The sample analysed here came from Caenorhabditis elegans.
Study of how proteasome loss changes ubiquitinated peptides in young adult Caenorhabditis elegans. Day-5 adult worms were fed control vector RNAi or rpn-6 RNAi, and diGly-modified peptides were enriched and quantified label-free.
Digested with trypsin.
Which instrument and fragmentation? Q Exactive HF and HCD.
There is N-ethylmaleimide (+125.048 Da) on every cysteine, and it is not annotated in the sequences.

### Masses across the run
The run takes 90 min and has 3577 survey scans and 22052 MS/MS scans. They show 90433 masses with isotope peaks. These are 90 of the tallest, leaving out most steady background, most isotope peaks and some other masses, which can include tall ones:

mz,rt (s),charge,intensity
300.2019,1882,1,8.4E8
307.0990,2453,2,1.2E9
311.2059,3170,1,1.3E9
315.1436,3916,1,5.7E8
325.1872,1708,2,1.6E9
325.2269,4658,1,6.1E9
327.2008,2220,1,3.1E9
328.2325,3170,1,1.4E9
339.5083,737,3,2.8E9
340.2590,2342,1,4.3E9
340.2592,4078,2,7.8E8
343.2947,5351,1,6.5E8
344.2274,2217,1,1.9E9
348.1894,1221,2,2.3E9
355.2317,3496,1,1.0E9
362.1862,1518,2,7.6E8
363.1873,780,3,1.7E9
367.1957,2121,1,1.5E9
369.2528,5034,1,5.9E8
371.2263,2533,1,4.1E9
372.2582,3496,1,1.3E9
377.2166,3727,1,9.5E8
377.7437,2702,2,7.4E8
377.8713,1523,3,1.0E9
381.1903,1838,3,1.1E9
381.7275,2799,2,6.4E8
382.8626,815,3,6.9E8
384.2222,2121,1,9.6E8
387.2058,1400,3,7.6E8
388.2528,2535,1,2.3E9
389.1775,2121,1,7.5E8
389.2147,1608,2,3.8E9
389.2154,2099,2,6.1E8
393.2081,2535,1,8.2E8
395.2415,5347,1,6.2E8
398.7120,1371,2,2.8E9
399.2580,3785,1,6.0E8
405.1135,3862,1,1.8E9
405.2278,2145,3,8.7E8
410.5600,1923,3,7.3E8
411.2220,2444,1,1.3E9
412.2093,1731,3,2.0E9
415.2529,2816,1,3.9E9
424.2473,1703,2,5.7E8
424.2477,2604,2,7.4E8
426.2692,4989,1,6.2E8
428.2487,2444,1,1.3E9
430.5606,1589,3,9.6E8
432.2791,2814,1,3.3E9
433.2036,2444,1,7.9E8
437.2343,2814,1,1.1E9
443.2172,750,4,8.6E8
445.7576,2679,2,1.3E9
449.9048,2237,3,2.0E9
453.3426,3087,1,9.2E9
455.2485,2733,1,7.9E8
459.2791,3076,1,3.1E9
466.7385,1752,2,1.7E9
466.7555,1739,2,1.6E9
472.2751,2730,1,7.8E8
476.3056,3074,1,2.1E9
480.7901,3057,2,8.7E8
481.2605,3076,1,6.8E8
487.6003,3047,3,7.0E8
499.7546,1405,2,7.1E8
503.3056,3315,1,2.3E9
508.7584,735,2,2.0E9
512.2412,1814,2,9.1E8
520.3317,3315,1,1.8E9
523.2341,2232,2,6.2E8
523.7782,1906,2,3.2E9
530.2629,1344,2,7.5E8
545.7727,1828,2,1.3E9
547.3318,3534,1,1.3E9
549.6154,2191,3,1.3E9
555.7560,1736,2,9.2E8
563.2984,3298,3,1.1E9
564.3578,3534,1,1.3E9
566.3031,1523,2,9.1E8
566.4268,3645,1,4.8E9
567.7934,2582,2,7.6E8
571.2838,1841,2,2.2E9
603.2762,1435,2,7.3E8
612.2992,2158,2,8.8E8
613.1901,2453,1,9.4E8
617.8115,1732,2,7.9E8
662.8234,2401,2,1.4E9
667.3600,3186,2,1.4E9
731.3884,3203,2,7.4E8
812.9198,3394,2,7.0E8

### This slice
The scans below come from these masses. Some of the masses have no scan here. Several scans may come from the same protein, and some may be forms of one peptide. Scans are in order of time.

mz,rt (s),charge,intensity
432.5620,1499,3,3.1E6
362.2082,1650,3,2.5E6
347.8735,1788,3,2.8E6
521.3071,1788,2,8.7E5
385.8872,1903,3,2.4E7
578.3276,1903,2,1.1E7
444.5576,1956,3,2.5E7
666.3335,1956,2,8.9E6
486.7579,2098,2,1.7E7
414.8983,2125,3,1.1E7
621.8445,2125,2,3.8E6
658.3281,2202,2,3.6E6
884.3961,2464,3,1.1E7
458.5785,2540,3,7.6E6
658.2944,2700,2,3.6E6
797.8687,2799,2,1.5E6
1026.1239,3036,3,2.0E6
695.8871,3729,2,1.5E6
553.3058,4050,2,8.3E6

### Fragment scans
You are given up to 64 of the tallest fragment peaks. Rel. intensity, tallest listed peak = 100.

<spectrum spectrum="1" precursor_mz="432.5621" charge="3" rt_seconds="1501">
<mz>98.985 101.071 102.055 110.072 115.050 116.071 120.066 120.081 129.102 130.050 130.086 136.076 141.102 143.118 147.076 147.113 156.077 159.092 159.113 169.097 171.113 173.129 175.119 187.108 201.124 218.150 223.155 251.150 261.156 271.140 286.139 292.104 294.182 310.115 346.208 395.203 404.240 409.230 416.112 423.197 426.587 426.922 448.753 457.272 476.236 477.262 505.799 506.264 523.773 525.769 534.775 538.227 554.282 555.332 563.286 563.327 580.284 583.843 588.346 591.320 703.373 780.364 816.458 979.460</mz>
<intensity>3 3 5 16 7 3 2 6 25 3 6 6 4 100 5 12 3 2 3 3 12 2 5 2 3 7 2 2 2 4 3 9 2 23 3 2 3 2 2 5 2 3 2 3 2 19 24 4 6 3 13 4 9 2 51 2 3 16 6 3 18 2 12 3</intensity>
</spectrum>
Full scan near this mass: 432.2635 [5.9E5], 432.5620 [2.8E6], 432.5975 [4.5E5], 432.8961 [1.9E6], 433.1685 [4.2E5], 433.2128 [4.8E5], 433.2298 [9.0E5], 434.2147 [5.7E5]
Fragment ions:
147.113,y1 +K
218.150,y2 +A
346.208,y3 +Q
588.346,y4 +K[GG]
703.373,y5 +D
816.458,y6 +I
477.262,y7(2+) +H
534.775,y8(2+) +D
563.286,y9(2+) +G
171.113,b2 +GL
129.102,y1-H2O
130.086,y1-NH3
201.124,y2-NH3
525.769,y8-H2O(2+)
554.282,y9-H2O(2+)
143.118,a2
223.155,internal-HI-CO
251.150,internal-HI
286.139,internal-LGD
310.115,internal-GDH
423.197,internal-LGDH
101.071,immonium Q
110.072,immonium H
Candidate: GLGDHIDK[GG]QAK
Match confidence: 99%
Other contenders: n/a

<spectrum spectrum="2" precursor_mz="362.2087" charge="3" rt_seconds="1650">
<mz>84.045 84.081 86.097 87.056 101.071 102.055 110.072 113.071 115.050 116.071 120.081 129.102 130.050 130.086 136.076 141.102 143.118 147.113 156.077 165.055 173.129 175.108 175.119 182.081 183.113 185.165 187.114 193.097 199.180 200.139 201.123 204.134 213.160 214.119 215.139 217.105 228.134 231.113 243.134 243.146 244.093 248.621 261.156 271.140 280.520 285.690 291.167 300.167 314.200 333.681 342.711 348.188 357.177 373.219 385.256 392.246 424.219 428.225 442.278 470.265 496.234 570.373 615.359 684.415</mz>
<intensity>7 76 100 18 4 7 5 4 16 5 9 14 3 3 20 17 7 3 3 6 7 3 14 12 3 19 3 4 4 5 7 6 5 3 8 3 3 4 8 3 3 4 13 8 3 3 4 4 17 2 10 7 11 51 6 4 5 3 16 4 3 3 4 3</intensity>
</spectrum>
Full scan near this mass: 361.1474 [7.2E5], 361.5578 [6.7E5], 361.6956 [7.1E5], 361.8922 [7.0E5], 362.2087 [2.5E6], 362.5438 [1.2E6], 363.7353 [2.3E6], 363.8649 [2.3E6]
Fragment ions:
175.119,y1 +R
373.219,y3 +PT
187.114,y3(2+)
615.359,y4 +K[GG]
243.134,b2 +IE
357.177,b3 +N
470.265,b4 +L
348.188,b5-NH3(2+)
215.139,a2
84.045,immonium E-H2O
86.097,immonium L/I
87.056,immonium N
102.055,immonium E
Candidate: IENLK[GG]PTR
Match confidence: 95%
Other contenders: n/a

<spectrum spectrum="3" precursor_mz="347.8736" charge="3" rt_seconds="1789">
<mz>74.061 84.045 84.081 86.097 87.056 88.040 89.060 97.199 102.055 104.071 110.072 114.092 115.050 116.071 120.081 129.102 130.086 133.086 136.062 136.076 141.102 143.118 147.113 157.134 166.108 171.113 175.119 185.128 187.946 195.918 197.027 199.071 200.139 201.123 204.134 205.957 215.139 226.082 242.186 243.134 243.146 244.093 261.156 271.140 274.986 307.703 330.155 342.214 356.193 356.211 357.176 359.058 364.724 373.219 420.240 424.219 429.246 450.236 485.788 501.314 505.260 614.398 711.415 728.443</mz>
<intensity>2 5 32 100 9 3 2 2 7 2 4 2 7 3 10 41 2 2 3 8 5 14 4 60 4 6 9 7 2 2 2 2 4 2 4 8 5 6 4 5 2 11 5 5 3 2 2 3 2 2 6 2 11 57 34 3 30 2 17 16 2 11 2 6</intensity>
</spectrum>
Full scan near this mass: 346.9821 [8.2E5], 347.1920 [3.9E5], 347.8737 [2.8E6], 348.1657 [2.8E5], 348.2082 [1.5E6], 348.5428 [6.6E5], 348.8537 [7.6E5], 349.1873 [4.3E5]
Fragment ions:
175.119,y1 +R
373.219,y3 +PT
501.314,y4 +K
614.398,y5 +L
307.703,y5(2+)
728.443,y6 +N
364.724,y6(2+)
429.246,y7(2+) +E
485.788,y8(2+) +I
185.128,b2 +AI
356.193,y3-NH3
711.415,y6-NH3
356.211,y6-NH3(2+)
420.240,y7-H2O(2+)
157.134,a2
215.139,internal-IE-CO
226.082,internal-EN-H2O
242.186,internal-LK
243.134,internal-IE
244.093,internal-EN
357.176,internal-IEN
74.061,immonium T
84.045,immonium E-H2O
84.081,immonium K-NH3
86.097,immonium L/I
87.056,immonium N
102.055,immonium E
Candidate: AIENLKPTR
Match confidence: 99%
Other contenders: n/a

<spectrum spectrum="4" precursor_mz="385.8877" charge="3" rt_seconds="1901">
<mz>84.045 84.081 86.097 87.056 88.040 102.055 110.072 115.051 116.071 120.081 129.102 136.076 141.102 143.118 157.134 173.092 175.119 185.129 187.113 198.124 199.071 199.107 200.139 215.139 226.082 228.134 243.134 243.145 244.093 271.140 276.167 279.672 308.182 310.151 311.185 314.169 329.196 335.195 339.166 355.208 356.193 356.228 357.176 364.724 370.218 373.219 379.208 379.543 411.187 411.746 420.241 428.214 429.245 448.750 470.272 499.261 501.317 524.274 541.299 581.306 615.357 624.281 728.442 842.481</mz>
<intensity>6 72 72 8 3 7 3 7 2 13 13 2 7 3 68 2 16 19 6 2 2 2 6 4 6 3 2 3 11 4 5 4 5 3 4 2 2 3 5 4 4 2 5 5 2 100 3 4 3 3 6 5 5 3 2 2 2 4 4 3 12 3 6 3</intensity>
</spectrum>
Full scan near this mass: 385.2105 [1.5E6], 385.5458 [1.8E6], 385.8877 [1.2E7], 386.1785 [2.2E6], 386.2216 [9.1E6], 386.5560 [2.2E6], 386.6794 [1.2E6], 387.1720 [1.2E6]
Compared with scan 2, this peptide measures about 71.04 Da heavier. The peaks in common include that scan's y1, y3, y3(2+) and y4. Moved by the same mass: scan 2's b2 to 314.169 (b3 here), b3 to 428.214 (b4 here), b4 to 541.299 (b5 here).
Fragment ions:
175.119,y1 +R
276.167,y2 +T
373.219,y3 +P
187.113,y3(2+)
615.357,y4 +K[GG]
308.182,y4(2+)
728.442,y5 +L
364.724,y5(2+)
842.481,y6 +N
185.129,b2 +AI
314.169,b3 +E
428.214,b4 +N
541.299,b5 +L
355.208,y3-H2O
356.193,y3-NH3
411.187,b4-NH3
524.274,b5-NH3
157.134,a2
199.107,internal-PT
200.139,internal-NL-CO
215.139,internal-IE-CO
226.082,internal-EN-H2O
228.134,internal-NL
243.134,internal-IE
244.093,internal-EN
339.166,internal-IEN-H2O
356.228,internal-LK[GG]
357.176,internal-IEN
470.272,internal-NLK[GG]
84.045,immonium E-H2O
86.097,immonium L/I
87.056,immonium N
102.055,immonium E
Candidate: AIENLK[GG]PTR
Match confidence: 99%
Other contenders: n/a

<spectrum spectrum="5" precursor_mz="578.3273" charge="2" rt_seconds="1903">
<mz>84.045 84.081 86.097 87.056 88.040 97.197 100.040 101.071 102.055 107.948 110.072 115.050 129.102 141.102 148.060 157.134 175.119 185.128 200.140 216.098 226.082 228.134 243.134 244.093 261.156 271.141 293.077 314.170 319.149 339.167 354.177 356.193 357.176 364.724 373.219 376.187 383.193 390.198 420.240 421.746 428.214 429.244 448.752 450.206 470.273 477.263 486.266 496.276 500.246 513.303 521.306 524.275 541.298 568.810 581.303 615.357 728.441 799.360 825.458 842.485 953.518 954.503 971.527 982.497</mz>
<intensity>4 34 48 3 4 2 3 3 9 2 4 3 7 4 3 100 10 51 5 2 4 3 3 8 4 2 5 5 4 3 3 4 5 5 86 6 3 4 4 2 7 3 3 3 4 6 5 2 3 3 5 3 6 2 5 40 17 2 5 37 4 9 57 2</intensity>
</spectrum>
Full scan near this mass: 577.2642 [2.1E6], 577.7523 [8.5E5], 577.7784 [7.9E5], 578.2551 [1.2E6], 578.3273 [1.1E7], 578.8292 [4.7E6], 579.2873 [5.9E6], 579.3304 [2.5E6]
The same neutral mass as scan 4, in a different charge state and at about the same time. Shared peaks include that scan's b4, b5, y1, y3, y4, y5, y5(2+) and y6.
Fragment ions:
175.119,y1 +R
373.219,y3 +PT
615.357,y4 +K[GG]
728.441,y5 +L
364.724,y5(2+)
842.485,y6 +N
421.746,y6(2+)
971.527,y7 +E
486.266,y7(2+)
185.128,b2 +AI
314.170,b3 +E
428.214,b4 +N
541.298,b5 +L
356.193,y3-NH3
825.458,y6-NH3
953.518,y7-H2O
954.503,y7-NH3
477.263,y7-H2O(2+)
524.275,b5-NH3
157.134,a2
513.303,a5
200.140,internal-NL-CO
216.098,internal-EN-CO
226.082,internal-EN-H2O
228.134,internal-NL
243.134,internal-IE
244.093,internal-EN
339.167,internal-IEN-H2O
357.176,internal-IEN
470.273,internal-NLK[GG]
84.045,immonium E-H2O
86.097,immonium L/I
87.056,immonium N
102.055,immonium E
Candidate: AIENLK[GG]PTR
Match confidence: 99%
Other contenders: n/a

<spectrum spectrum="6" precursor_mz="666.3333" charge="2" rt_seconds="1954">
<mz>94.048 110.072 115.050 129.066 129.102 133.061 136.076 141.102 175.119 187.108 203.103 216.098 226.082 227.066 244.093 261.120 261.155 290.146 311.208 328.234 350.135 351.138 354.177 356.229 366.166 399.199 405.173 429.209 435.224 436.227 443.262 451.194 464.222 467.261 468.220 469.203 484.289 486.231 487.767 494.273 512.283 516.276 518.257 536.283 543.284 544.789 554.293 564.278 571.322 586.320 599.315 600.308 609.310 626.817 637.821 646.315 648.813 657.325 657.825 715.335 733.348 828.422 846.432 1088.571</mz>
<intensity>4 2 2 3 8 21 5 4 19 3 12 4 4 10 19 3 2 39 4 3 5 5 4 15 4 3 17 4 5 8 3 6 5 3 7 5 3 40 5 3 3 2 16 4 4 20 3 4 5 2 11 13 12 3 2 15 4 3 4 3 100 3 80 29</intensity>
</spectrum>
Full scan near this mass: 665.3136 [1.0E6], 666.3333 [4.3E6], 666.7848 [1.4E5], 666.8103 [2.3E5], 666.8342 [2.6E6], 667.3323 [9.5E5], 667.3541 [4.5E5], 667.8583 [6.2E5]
Fragment ions:
175.119,y1 +R
290.146,y2 +D
405.173,y3 +D
518.257,y4 +L
646.315,y5 +Q
733.348,y6 +S
846.432,y7 +L
1088.571,y8 +K[GG]
544.789,y8(2+)
244.093,b2 +DQ
486.231,b3 +K[GG]
599.315,b4 +L
715.335,y6-H2O
828.422,y7-H2O
600.308,y9-NH3(2+)
226.082,b2-H2O
227.066,b2-NH3
468.220,b3-H2O
469.203,b3-NH3
216.098,a2
571.322,a4
657.325,prec-H2O(2+)
328.234,internal-K[GG]L-CO
356.229,internal-K[GG]L
443.262,internal-K[GG]LS
484.289,internal-QK[GG]L
657.825,prec-H2O(2+) iso1
Candidate: DQK[GG]LSQLDDR
Match confidence: 99%
Other contenders: n/a

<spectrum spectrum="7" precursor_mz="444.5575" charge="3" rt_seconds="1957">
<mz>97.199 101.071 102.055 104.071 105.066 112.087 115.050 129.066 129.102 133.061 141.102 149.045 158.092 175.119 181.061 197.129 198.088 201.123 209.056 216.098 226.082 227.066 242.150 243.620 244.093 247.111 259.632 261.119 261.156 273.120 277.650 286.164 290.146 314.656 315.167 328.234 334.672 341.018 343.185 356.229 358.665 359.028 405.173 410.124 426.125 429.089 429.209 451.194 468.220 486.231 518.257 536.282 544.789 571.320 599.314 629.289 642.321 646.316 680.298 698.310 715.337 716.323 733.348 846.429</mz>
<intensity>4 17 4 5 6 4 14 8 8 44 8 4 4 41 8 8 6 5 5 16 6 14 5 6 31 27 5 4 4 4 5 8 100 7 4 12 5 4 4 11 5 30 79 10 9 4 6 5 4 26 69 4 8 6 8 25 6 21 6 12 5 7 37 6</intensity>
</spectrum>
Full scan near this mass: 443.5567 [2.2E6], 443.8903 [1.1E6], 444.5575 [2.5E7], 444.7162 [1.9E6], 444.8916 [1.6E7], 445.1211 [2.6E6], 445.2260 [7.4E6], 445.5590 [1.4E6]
Same neutral mass as scan 6, at another charge and at about the same time. Recurring here: scan 6's y1, y2, y3, y4, y5, y6, y7 and y8(2+).
Fragment ions:
175.119,y1 +R
290.146,y2 +D
405.173,y3 +D
518.257,y4 +L
259.632,y4(2+)
646.316,y5 +Q
733.348,y6 +S
846.429,y7 +L
544.789,y8(2+) +K[GG]
244.093,b2 +DQ
486.231,b3 +K[GG]
243.620,b3(2+)
599.314,b4 +L
158.092,y1-NH3
273.120,y2-NH3
629.289,y5-NH3
314.656,y5-H2O(2+)
715.337,y6-H2O
716.323,y6-NH3
358.665,y6-NH3(2+)
226.082,b2-H2O
227.066,b2-NH3
468.220,b3-H2O
334.672,b5-H2O(2+)
216.098,a2
571.320,a4
201.123,internal-LS
242.150,internal-QL
328.234,internal-K[GG]L-CO
356.229,internal-K[GG]L
101.071,immonium Q
112.087,immonium R-NH3
Candidate: DQK[GG]LSQLDDR
Match confidence: 99%
Other contenders: n/a

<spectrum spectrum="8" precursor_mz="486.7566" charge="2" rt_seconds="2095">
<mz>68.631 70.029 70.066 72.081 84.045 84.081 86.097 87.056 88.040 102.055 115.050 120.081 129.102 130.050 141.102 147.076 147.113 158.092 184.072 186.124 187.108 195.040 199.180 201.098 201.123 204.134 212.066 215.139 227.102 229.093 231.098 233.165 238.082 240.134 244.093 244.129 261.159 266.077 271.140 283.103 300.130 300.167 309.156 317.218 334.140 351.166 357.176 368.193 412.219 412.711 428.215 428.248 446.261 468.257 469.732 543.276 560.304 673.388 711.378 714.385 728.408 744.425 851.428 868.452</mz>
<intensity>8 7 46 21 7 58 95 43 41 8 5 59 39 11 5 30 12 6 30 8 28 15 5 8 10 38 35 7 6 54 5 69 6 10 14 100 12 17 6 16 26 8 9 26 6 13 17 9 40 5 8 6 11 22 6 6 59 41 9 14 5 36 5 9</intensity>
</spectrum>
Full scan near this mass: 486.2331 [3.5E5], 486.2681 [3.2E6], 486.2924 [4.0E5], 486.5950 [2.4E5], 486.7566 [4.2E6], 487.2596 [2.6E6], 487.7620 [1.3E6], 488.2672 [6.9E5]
Fragment ions:
147.113,y1 +K
204.134,y2 +G
317.218,y3 +L
446.261,y4 +E
560.304,y5 +N
673.388,y6 +I
744.425,y7 +A
229.093,b2 +NN
300.130,b3 +A
129.102,y1-H2O
186.124,y2-H2O
187.108,y2-NH3
428.248,y4-H2O
543.276,y5-NH3
212.066,b2-NH3
283.103,b3-NH3
87.056,a1
201.098,a2
357.176,internal-INE
428.215,internal-AINE
84.045,immonium E-H2O
84.081,immonium K-NH3
86.097,immonium L/I
102.055,immonium E
Candidate: NNAINELGK
Match confidence: 90%
Other contenders: n/a

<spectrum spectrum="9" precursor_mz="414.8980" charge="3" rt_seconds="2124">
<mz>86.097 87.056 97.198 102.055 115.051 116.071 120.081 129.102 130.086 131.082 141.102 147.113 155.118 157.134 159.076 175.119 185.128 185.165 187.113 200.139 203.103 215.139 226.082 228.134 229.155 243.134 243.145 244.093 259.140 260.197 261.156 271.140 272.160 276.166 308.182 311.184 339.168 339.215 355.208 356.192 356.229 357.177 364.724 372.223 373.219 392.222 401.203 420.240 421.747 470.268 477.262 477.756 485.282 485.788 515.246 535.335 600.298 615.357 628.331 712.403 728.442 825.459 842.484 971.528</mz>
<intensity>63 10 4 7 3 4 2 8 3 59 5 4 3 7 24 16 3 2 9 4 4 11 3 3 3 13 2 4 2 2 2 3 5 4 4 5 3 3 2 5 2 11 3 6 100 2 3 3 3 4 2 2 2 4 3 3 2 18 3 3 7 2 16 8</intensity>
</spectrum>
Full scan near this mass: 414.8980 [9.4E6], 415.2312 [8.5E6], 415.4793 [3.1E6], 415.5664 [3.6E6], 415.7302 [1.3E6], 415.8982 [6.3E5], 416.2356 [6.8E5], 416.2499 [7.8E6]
Relative to scan 4, the neutral mass is about 87.03 Da heavier. Recurring here: scan 4's y2, y3, y3(2+), y4, y4(2+), y5, y5(2+) and y6. Moved by the same mass: scan 4's b2 to 272.160 (b3 here), b3 to 401.203 (b4 here), b4 to 515.246 (b5 here), b5 to 628.331 (b6 here).
Fragment ions:
175.119,y1 +R
276.166,y2 +T
373.219,y3 +P
187.113,y3(2+)
615.357,y4 +K[GG]
308.182,y4(2+)
728.442,y5 +L
364.724,y5(2+)
842.484,y6 +N
421.747,y6(2+)
971.528,y7 +E
159.076,b2 +SA
272.160,b3 +I
401.203,b4 +E
515.246,b5 +N
628.331,b6 +L
259.140,y2-NH3
355.208,y3-H2O
356.192,y3-NH3
825.459,y6-NH3
477.262,y7-H2O(2+)
477.756,y7-NH3(2+)
131.082,a2
157.134,internal-AI-CO
185.128,internal-AI
200.139,internal-NL-CO
215.139,internal-IE-CO
226.082,internal-EN-H2O
228.134,internal-NL
243.134,internal-IE
244.093,internal-EN
339.168,internal-IEN-H2O
356.229,internal-LK[GG]
357.177,internal-IEN
86.097,immonium L/I
87.056,immonium N
102.055,immonium E
Candidate: SAIENLK[GG]PTR
Match confidence: 99%
Other contenders: n/a

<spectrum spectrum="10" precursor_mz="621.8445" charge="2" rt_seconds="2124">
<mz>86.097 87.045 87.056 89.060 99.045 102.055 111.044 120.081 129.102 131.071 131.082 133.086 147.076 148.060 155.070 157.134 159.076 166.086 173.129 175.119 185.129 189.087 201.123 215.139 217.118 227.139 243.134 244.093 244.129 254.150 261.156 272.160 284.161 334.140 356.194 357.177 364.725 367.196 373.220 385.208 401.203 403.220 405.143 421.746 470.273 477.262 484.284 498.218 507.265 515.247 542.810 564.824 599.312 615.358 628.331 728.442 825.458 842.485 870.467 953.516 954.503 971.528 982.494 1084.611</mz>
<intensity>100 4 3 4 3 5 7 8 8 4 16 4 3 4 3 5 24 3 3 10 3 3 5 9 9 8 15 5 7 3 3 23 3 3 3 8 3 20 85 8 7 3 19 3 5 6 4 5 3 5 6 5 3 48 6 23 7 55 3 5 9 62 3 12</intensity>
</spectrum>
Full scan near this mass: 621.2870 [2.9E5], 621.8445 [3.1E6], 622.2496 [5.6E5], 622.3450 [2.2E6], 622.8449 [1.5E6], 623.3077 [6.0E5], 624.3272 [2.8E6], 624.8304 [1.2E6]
Same neutral mass as scan 9, at another charge and at about the same time. The peaks in common include scan 9's y1, y3, y4, y5, y5(2+), y6, y6(2+) and y7.
Fragment ions:
175.119,y1 +R
373.220,y3 +PT
615.358,y4 +K[GG]
728.442,y5 +L
364.725,y5(2+)
842.485,y6 +N
421.746,y6(2+)
971.528,y7 +E
1084.611,y8 +I
542.810,y8(2+)
159.076,b2 +SA
272.160,b3 +I
401.203,b4 +E
515.247,b5 +N
628.331,b6 +L
870.467,b7 +K[GG]
356.194,y3-NH3
825.458,y6-NH3
953.516,y7-H2O
954.503,y7-NH3
477.262,y7-H2O(2+)
254.150,b3-H2O
498.218,b5-NH3
131.082,a2
157.134,internal-AI-CO
185.129,internal-AI
215.139,internal-IE-CO
243.134,internal-IE
244.093,internal-EN
357.177,internal-IEN
470.273,internal-NLK[GG]
599.312,internal-ENLK[GG]
86.097,immonium L/I
87.056,immonium N
102.055,immonium E
Candidate: SAIENLK[GG]PTR
Match confidence: 99%
Other contenders: n/a

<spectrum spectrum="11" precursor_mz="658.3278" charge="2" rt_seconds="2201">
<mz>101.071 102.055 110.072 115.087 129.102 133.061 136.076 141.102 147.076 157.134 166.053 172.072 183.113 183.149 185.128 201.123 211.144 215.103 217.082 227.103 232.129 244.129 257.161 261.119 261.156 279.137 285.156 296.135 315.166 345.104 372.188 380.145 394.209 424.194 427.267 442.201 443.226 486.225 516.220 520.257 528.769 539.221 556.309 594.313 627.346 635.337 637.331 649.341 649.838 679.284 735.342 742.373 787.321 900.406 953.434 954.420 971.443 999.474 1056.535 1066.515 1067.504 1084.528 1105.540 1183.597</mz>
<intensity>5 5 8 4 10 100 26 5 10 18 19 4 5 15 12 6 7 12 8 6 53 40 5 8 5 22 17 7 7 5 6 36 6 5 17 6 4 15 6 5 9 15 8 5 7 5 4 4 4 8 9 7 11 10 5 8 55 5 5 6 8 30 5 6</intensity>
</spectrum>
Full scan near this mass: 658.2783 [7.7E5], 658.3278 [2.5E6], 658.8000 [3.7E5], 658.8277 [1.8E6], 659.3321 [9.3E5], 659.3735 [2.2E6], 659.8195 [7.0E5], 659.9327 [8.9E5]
Fragment ions:
133.061,y1 +N
232.129,y2 +V
185.128,b2 +AL
427.267,b3 +K[GG]
556.309,b4 +E
627.346,b5 +A
742.373,b6 +D
971.443,b8 +ND
486.225,b8(2+)
1084.528,b9 +I
1183.597,b10 +V
215.103,y2-NH3
953.434,b8-H2O
954.420,b8-NH3
1066.515,b9-H2O
1067.504,b9-NH3
157.134,a2
1056.535,a9
345.104,internal-DND
372.188,internal-K[GG]E
443.226,internal-K[GG]EA
102.055,immonium E
Candidate: ALK[GG]EADNDIVN
Match confidence: 99%
Other contenders: n/a

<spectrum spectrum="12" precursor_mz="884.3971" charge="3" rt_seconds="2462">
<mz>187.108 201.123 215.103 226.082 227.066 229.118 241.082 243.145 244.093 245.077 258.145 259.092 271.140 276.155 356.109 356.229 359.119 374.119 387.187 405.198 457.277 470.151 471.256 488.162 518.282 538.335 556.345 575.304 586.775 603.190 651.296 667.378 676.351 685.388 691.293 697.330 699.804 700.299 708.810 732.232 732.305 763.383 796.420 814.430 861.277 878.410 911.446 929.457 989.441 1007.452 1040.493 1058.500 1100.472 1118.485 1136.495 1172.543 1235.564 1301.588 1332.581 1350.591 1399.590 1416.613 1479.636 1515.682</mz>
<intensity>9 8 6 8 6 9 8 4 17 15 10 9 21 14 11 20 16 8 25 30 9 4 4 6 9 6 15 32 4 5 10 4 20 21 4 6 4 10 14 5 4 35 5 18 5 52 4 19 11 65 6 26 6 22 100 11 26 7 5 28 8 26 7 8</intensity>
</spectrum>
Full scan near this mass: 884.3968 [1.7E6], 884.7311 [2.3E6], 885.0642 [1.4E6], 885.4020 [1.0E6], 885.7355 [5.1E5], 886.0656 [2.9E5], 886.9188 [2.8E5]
Fragment ions:
276.155,y2 +EK
405.198,y3 +E
518.282,y4 +I
575.304,y5 +G
676.351,y6 +T
763.383,y7 +S
878.410,y8 +D
1007.452,y9 +E
1136.495,y10 +E
1235.564,y11 +V
1350.591,y12 +D
1479.636,y13 +E
732.305,y19(3+)
356.229,b2 +LK[GG]
457.277,b3 +T
556.345,b4 +V
685.388,b5 +E
814.430,b6 +E
929.457,b7 +D
1058.500,b8 +E
1172.543,b9 +N
586.775,b9(2+)
1301.588,b10 +E
651.296,b10(2+)
1416.613,b11 +D
708.810,b11(2+)
1515.682,b12 +V
258.145,y2-H2O
387.187,y3-H2O
989.441,y9-H2O
1118.485,y10-H2O
1332.581,y12-H2O
538.335,b4-H2O
667.378,b5-H2O
796.420,b6-H2O
911.446,b7-H2O
1040.493,b8-H2O
1399.590,b11-NH3
699.804,b11-H2O(2+)
700.299,b11-NH3(2+)
187.108,internal-DV-CO
201.123,internal-TV
215.103,internal-DV
226.082,internal-EN-H2O
227.066,internal-ED-H2O
229.118,internal-VE
241.082,internal-EE-H2O
244.093,internal-EN
245.077,internal-ED
259.092,internal-EE
356.109,internal-EED-H2O
359.119,internal-DEN
374.119,internal-EED
488.162,internal-EDEN
Candidate: LK[GG]TVEEDENEDVEEDSTGIEEK
Match confidence: 99%
Other contenders: n/a

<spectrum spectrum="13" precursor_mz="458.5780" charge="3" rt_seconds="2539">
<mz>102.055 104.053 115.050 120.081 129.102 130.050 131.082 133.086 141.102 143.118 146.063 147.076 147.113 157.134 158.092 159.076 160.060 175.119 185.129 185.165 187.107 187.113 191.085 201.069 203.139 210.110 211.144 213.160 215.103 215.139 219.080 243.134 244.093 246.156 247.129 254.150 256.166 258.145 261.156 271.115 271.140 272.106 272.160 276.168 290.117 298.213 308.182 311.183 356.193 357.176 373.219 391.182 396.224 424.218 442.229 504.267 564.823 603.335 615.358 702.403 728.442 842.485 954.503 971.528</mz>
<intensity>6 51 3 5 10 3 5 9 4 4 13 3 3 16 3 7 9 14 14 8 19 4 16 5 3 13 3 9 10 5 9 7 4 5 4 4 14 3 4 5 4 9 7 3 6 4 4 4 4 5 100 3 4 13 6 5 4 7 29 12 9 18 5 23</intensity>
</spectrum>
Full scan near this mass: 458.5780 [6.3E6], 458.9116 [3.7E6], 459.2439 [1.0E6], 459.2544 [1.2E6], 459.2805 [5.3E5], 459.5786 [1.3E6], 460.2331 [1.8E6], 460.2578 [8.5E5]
Compared with scan 10, this peptide measures about 131.04 Da heavier. Shared peaks include scan 10's y1, y3, y4, y5, y6 and y7. Moved by the same mass: that scan's b2 to 290.117 (b3 here).
Fragment ions:
175.119,y1 +R
276.168,y2 +T
373.219,y3 +P
187.113,y3(2+)
615.358,y4 +K[GG]
308.182,y4(2+)
728.442,y5 +L
842.485,y6 +N
971.528,y7 +E
219.080,b2 +MS
290.117,b3 +A
158.092,y1-NH3
356.193,y3-NH3
954.503,y7-NH3
201.069,b2-H2O
272.106,b3-H2O
191.085,a2
131.082,internal-SA-CO
157.134,internal-AI-CO
159.076,internal-SA
185.129,internal-AI
215.139,internal-IE-CO
243.134,internal-IE
244.093,internal-EN
254.150,internal-SAI-H2O
272.160,internal-SAI
357.176,internal-IEN
102.055,immonium E
104.053,immonium M
Candidate: MSAIENLK[GG]PTR
Match confidence: 99%
Other contenders: n/a

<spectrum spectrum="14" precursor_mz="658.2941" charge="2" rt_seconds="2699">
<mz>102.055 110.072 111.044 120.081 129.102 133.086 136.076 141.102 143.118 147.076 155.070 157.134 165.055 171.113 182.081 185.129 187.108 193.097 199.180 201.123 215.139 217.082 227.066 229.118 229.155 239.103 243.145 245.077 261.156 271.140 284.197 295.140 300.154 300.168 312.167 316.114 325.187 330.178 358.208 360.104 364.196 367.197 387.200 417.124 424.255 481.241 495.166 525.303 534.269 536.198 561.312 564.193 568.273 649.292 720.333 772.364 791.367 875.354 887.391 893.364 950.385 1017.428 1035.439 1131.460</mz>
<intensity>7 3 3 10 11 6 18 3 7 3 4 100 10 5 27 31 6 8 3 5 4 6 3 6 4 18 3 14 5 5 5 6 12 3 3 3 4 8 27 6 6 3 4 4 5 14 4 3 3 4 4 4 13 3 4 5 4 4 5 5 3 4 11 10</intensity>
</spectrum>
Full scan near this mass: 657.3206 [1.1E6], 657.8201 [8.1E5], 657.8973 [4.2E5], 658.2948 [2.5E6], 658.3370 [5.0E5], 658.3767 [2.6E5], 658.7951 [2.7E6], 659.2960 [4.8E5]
Fragment ions:
182.081,y1 +Y
720.333,b5
791.367,b6 +A
1035.439,b8 +ED
1017.428,b8-H2O
649.292,prec-H2O(2+)
102.055,immonium E
120.081,immonium F
136.076,immonium Y
Candidate: K[GG]NFTDAEDVY
Match confidence: 80%
Other contenders: n/a

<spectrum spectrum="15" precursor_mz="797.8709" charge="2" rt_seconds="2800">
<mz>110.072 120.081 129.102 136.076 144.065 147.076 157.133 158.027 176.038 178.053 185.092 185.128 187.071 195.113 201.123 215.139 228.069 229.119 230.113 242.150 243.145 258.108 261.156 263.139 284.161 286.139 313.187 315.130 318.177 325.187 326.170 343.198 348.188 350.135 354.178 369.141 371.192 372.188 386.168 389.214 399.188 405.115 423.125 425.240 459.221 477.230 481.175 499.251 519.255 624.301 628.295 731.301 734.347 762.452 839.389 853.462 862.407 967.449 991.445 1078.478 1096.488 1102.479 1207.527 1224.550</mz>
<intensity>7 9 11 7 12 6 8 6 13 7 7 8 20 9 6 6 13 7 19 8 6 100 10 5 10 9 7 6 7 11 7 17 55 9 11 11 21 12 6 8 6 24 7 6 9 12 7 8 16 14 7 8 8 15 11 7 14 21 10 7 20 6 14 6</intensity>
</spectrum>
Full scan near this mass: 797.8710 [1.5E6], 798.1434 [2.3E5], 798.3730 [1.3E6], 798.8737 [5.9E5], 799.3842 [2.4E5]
Fragment ions:
348.188,y2 +K[GG]S
477.230,y3 +E
624.301,y4 +F
839.389,y6 +SQ
967.449,y8 +GA
1096.488,y9 +E
1224.550,y10 +Q
187.071,b2 +AD
258.108,b3 +A
371.192,b4 +L
499.251,b5 +Q
628.295,b6 +E
459.221,y3-H2O
734.347,y5-H2O
1078.478,y9-H2O
1207.527,y10-NH3
230.113,a3
343.198,a4
157.133,internal-AL-CO
185.128,internal-AL
242.150,internal-LQ
313.187,internal-ALQ
315.130,internal-QEG
354.178,internal-EK[GG]-H2O
372.188,internal-EK[GG]
386.168,internal-QEGA
519.255,internal-FEK[GG]
120.081,immonium F
Candidate: ADALQEGASQFEK[GG]S
Match confidence: 99%
Other contenders: n/a

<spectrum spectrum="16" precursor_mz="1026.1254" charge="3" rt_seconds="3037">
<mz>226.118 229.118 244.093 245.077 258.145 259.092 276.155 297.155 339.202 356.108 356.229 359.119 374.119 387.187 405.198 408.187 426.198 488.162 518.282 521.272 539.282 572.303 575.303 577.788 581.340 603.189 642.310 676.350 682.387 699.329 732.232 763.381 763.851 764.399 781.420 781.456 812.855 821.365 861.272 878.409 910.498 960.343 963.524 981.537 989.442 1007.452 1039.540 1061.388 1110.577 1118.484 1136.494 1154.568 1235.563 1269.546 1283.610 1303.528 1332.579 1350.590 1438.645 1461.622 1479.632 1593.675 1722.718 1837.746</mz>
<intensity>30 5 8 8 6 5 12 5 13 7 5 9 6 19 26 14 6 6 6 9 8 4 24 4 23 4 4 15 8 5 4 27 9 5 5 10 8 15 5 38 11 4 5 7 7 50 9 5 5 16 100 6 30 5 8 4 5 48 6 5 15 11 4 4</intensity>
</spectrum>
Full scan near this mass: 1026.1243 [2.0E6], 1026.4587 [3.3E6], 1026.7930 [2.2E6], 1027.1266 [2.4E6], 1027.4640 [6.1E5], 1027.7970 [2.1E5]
Compared with scan 12, the neutral mass is about 425.18 Da heavier. The peaks in common include scan 12's y6, y7, y8, y9, y10, y11, y12 and y13. Moved by the same mass: that scan's b2 to 781.420 (b6 here), b4 to 981.537 (b8 here), b5 to 1110.577 (b9 here).
Fragment ions:
276.155,y2 +EK
405.198,y3 +E
518.282,y4 +I
575.303,y5 +G
676.350,y6 +T
763.381,y7 +S
878.409,y8 +D
1007.452,y9 +E
1136.494,y10 +E
1235.563,y11 +V
1350.590,y12 +D
1479.632,y13 +E
1593.675,y14 +N
1722.718,y15 +E
1837.746,y16 +D
1269.546,y21(2+)
1438.645,y24(2+) +PQL
426.198,b4
539.282,b5 +L
781.420,b6 +K[GG]
981.537,b8 +TV
1110.577,b9 +E
258.145,y2-H2O
387.187,y3-H2O
989.442,y9-H2O
1118.484,y10-H2O
1332.579,y12-H2O
1461.622,y13-H2O
408.187,b4-H2O
521.272,b5-H2O
764.399,b6-NH3
963.524,b8-H2O
226.118,internal-PQ
229.118,internal-VE
244.093,internal-EN
245.077,internal-ED
259.092,internal-EE
297.155,internal-APQ
339.202,internal-PQL
356.108,internal-EED-H2O
356.229,internal-LK[GG]
359.119,internal-DEN
374.119,internal-EED
488.162,internal-EDEN
572.303,internal-K[GG]TVE
581.340,internal-PQLK[GG]
682.387,internal-PQLK[GG]T
781.456,internal-PQLK[GG]TV
Candidate: EAPQLK[GG]TVEEDENEDVEEDSTGIEEK
Match confidence: 99%
Other contenders: n/a

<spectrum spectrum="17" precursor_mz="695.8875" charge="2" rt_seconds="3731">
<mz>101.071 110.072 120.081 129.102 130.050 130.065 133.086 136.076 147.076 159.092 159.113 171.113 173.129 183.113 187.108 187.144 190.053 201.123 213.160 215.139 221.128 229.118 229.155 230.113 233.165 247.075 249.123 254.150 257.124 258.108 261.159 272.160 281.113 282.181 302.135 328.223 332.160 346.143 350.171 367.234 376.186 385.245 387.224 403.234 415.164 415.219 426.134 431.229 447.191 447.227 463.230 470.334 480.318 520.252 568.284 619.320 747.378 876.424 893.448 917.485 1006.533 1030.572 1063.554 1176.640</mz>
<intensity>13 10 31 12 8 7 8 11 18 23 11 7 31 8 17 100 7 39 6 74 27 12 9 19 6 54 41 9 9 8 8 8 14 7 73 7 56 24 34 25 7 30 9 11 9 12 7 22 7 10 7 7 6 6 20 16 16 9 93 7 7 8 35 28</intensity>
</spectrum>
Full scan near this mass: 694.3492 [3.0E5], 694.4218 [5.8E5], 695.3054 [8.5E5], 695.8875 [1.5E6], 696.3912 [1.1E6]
Fragment ions:
147.076,y1 +Q
431.229,y4 +GVQ
568.284,y5 +H
893.448,y8 +PVE
447.227,y8(2+)
1006.533,y9 +L
1063.554,y10 +G
1176.640,y11 +I
215.139,b2 +TI
328.223,b3 +I
385.245,b4 +G
130.050,y1-NH3
257.124,y2-H2O
258.108,y2-NH3
876.424,y8-NH3
367.234,b4-H2O
480.318,b5-H2O
187.144,a2
463.230,internal-PVEH
520.252,internal-PVEHG
619.320,internal-PVEHGV
101.071,immonium Q
110.072,immonium H
Candidate: TIIGLPVEHGVQQ
Match confidence: 98%
Other contenders: n/a

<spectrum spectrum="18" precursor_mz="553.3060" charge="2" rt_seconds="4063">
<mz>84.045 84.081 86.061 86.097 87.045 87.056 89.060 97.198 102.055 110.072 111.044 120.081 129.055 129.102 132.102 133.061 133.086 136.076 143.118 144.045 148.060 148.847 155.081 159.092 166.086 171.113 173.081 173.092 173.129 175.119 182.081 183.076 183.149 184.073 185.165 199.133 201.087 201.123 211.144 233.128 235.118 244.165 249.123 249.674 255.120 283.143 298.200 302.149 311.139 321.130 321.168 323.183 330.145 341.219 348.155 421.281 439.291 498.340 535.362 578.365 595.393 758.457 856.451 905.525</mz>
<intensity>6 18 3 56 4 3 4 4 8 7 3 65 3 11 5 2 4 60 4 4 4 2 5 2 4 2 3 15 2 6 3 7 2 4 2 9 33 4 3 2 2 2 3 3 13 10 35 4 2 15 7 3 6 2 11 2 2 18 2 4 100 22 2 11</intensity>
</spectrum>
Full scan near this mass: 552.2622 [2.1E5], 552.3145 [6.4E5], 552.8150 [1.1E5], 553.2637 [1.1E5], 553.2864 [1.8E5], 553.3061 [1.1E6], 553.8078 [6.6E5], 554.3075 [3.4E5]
Fragment ions:
175.119,y1 +R
498.340,y4 +PII
249.674,y4(2+)
595.393,y5 +P
298.200,y5(2+)
758.457,y6 +Y
905.525,y7 +F
201.087,b2 +EA
348.155,b3 +F
578.365,y5-NH3
183.076,b2-H2O
330.145,b3-H2O
102.055,a1
173.092,a2
183.149,internal-PI-CO
211.144,internal-PI
283.143,internal-FY-CO
311.139,internal-FY
421.281,internal-PPII
84.045,immonium E-H2O
86.097,immonium L/I
120.081,immonium F
136.076,immonium Y
Candidate: EAFYPPIIR
Match confidence: 99%
Other contenders: n/a

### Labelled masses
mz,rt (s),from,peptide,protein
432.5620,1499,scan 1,GLGDHIDK[GG]QAK,icd-2
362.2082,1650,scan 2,IENLK[GG]PTR,icd-2
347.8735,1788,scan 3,AIENLKPTR,icd-2
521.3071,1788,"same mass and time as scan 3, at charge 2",AIENLKPTR,icd-2
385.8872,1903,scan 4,AIENLK[GG]PTR,icd-2
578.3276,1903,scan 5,AIENLK[GG]PTR,icd-2
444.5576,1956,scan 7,DQK[GG]LSQLDDR,snb-1
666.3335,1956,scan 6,DQK[GG]LSQLDDR,snb-1
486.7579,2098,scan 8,NNAINELGK,ule-3
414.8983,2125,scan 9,SAIENLK[GG]PTR,icd-2
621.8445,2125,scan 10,SAIENLK[GG]PTR,icd-2
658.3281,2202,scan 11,ALK[GG]EADNDIVN,icd-2
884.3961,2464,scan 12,LK[GG]TVEEDENEDVEEDSTGIEEK,icd-2
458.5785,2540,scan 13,MSAIENLK[GG]PTR,icd-2
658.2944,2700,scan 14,K[GG]NFTDAEDVY (uncertain),"plin-1, if the peptide is right"
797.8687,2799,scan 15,ADALQEGASQFEK[GG]S,snb-1
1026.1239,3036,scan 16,EAPQLK[GG]TVEEDENEDVEEDSTGIEEK,icd-2
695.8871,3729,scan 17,TIIGLPVEHGVQQ,ule-3
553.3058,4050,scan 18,EAFYPPIIR,ule-3

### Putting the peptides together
- Scans 1, 2, 3, 4, 5, 9, 10, 11, 12, 13 and 16: 8 peptides of Nascent polypeptide-associated complex subunit alpha (icd-2, Q86S66). These scans cover residues 44-54, 123-159 and 178-188 of its 195 residues.
- Scans 6, 7 and 15: 2 peptides of Synaptobrevin-1 (snb-1, O02495). These scans cover residues 49-72 of its 109 residues.
- Scans 8, 17 and 18: 3 peptides of Uterine Lumin Expressed/locailized (ule-3, Q18947). These scans cover residues 77-85, 175-187 and 303-311 of its 317 residues.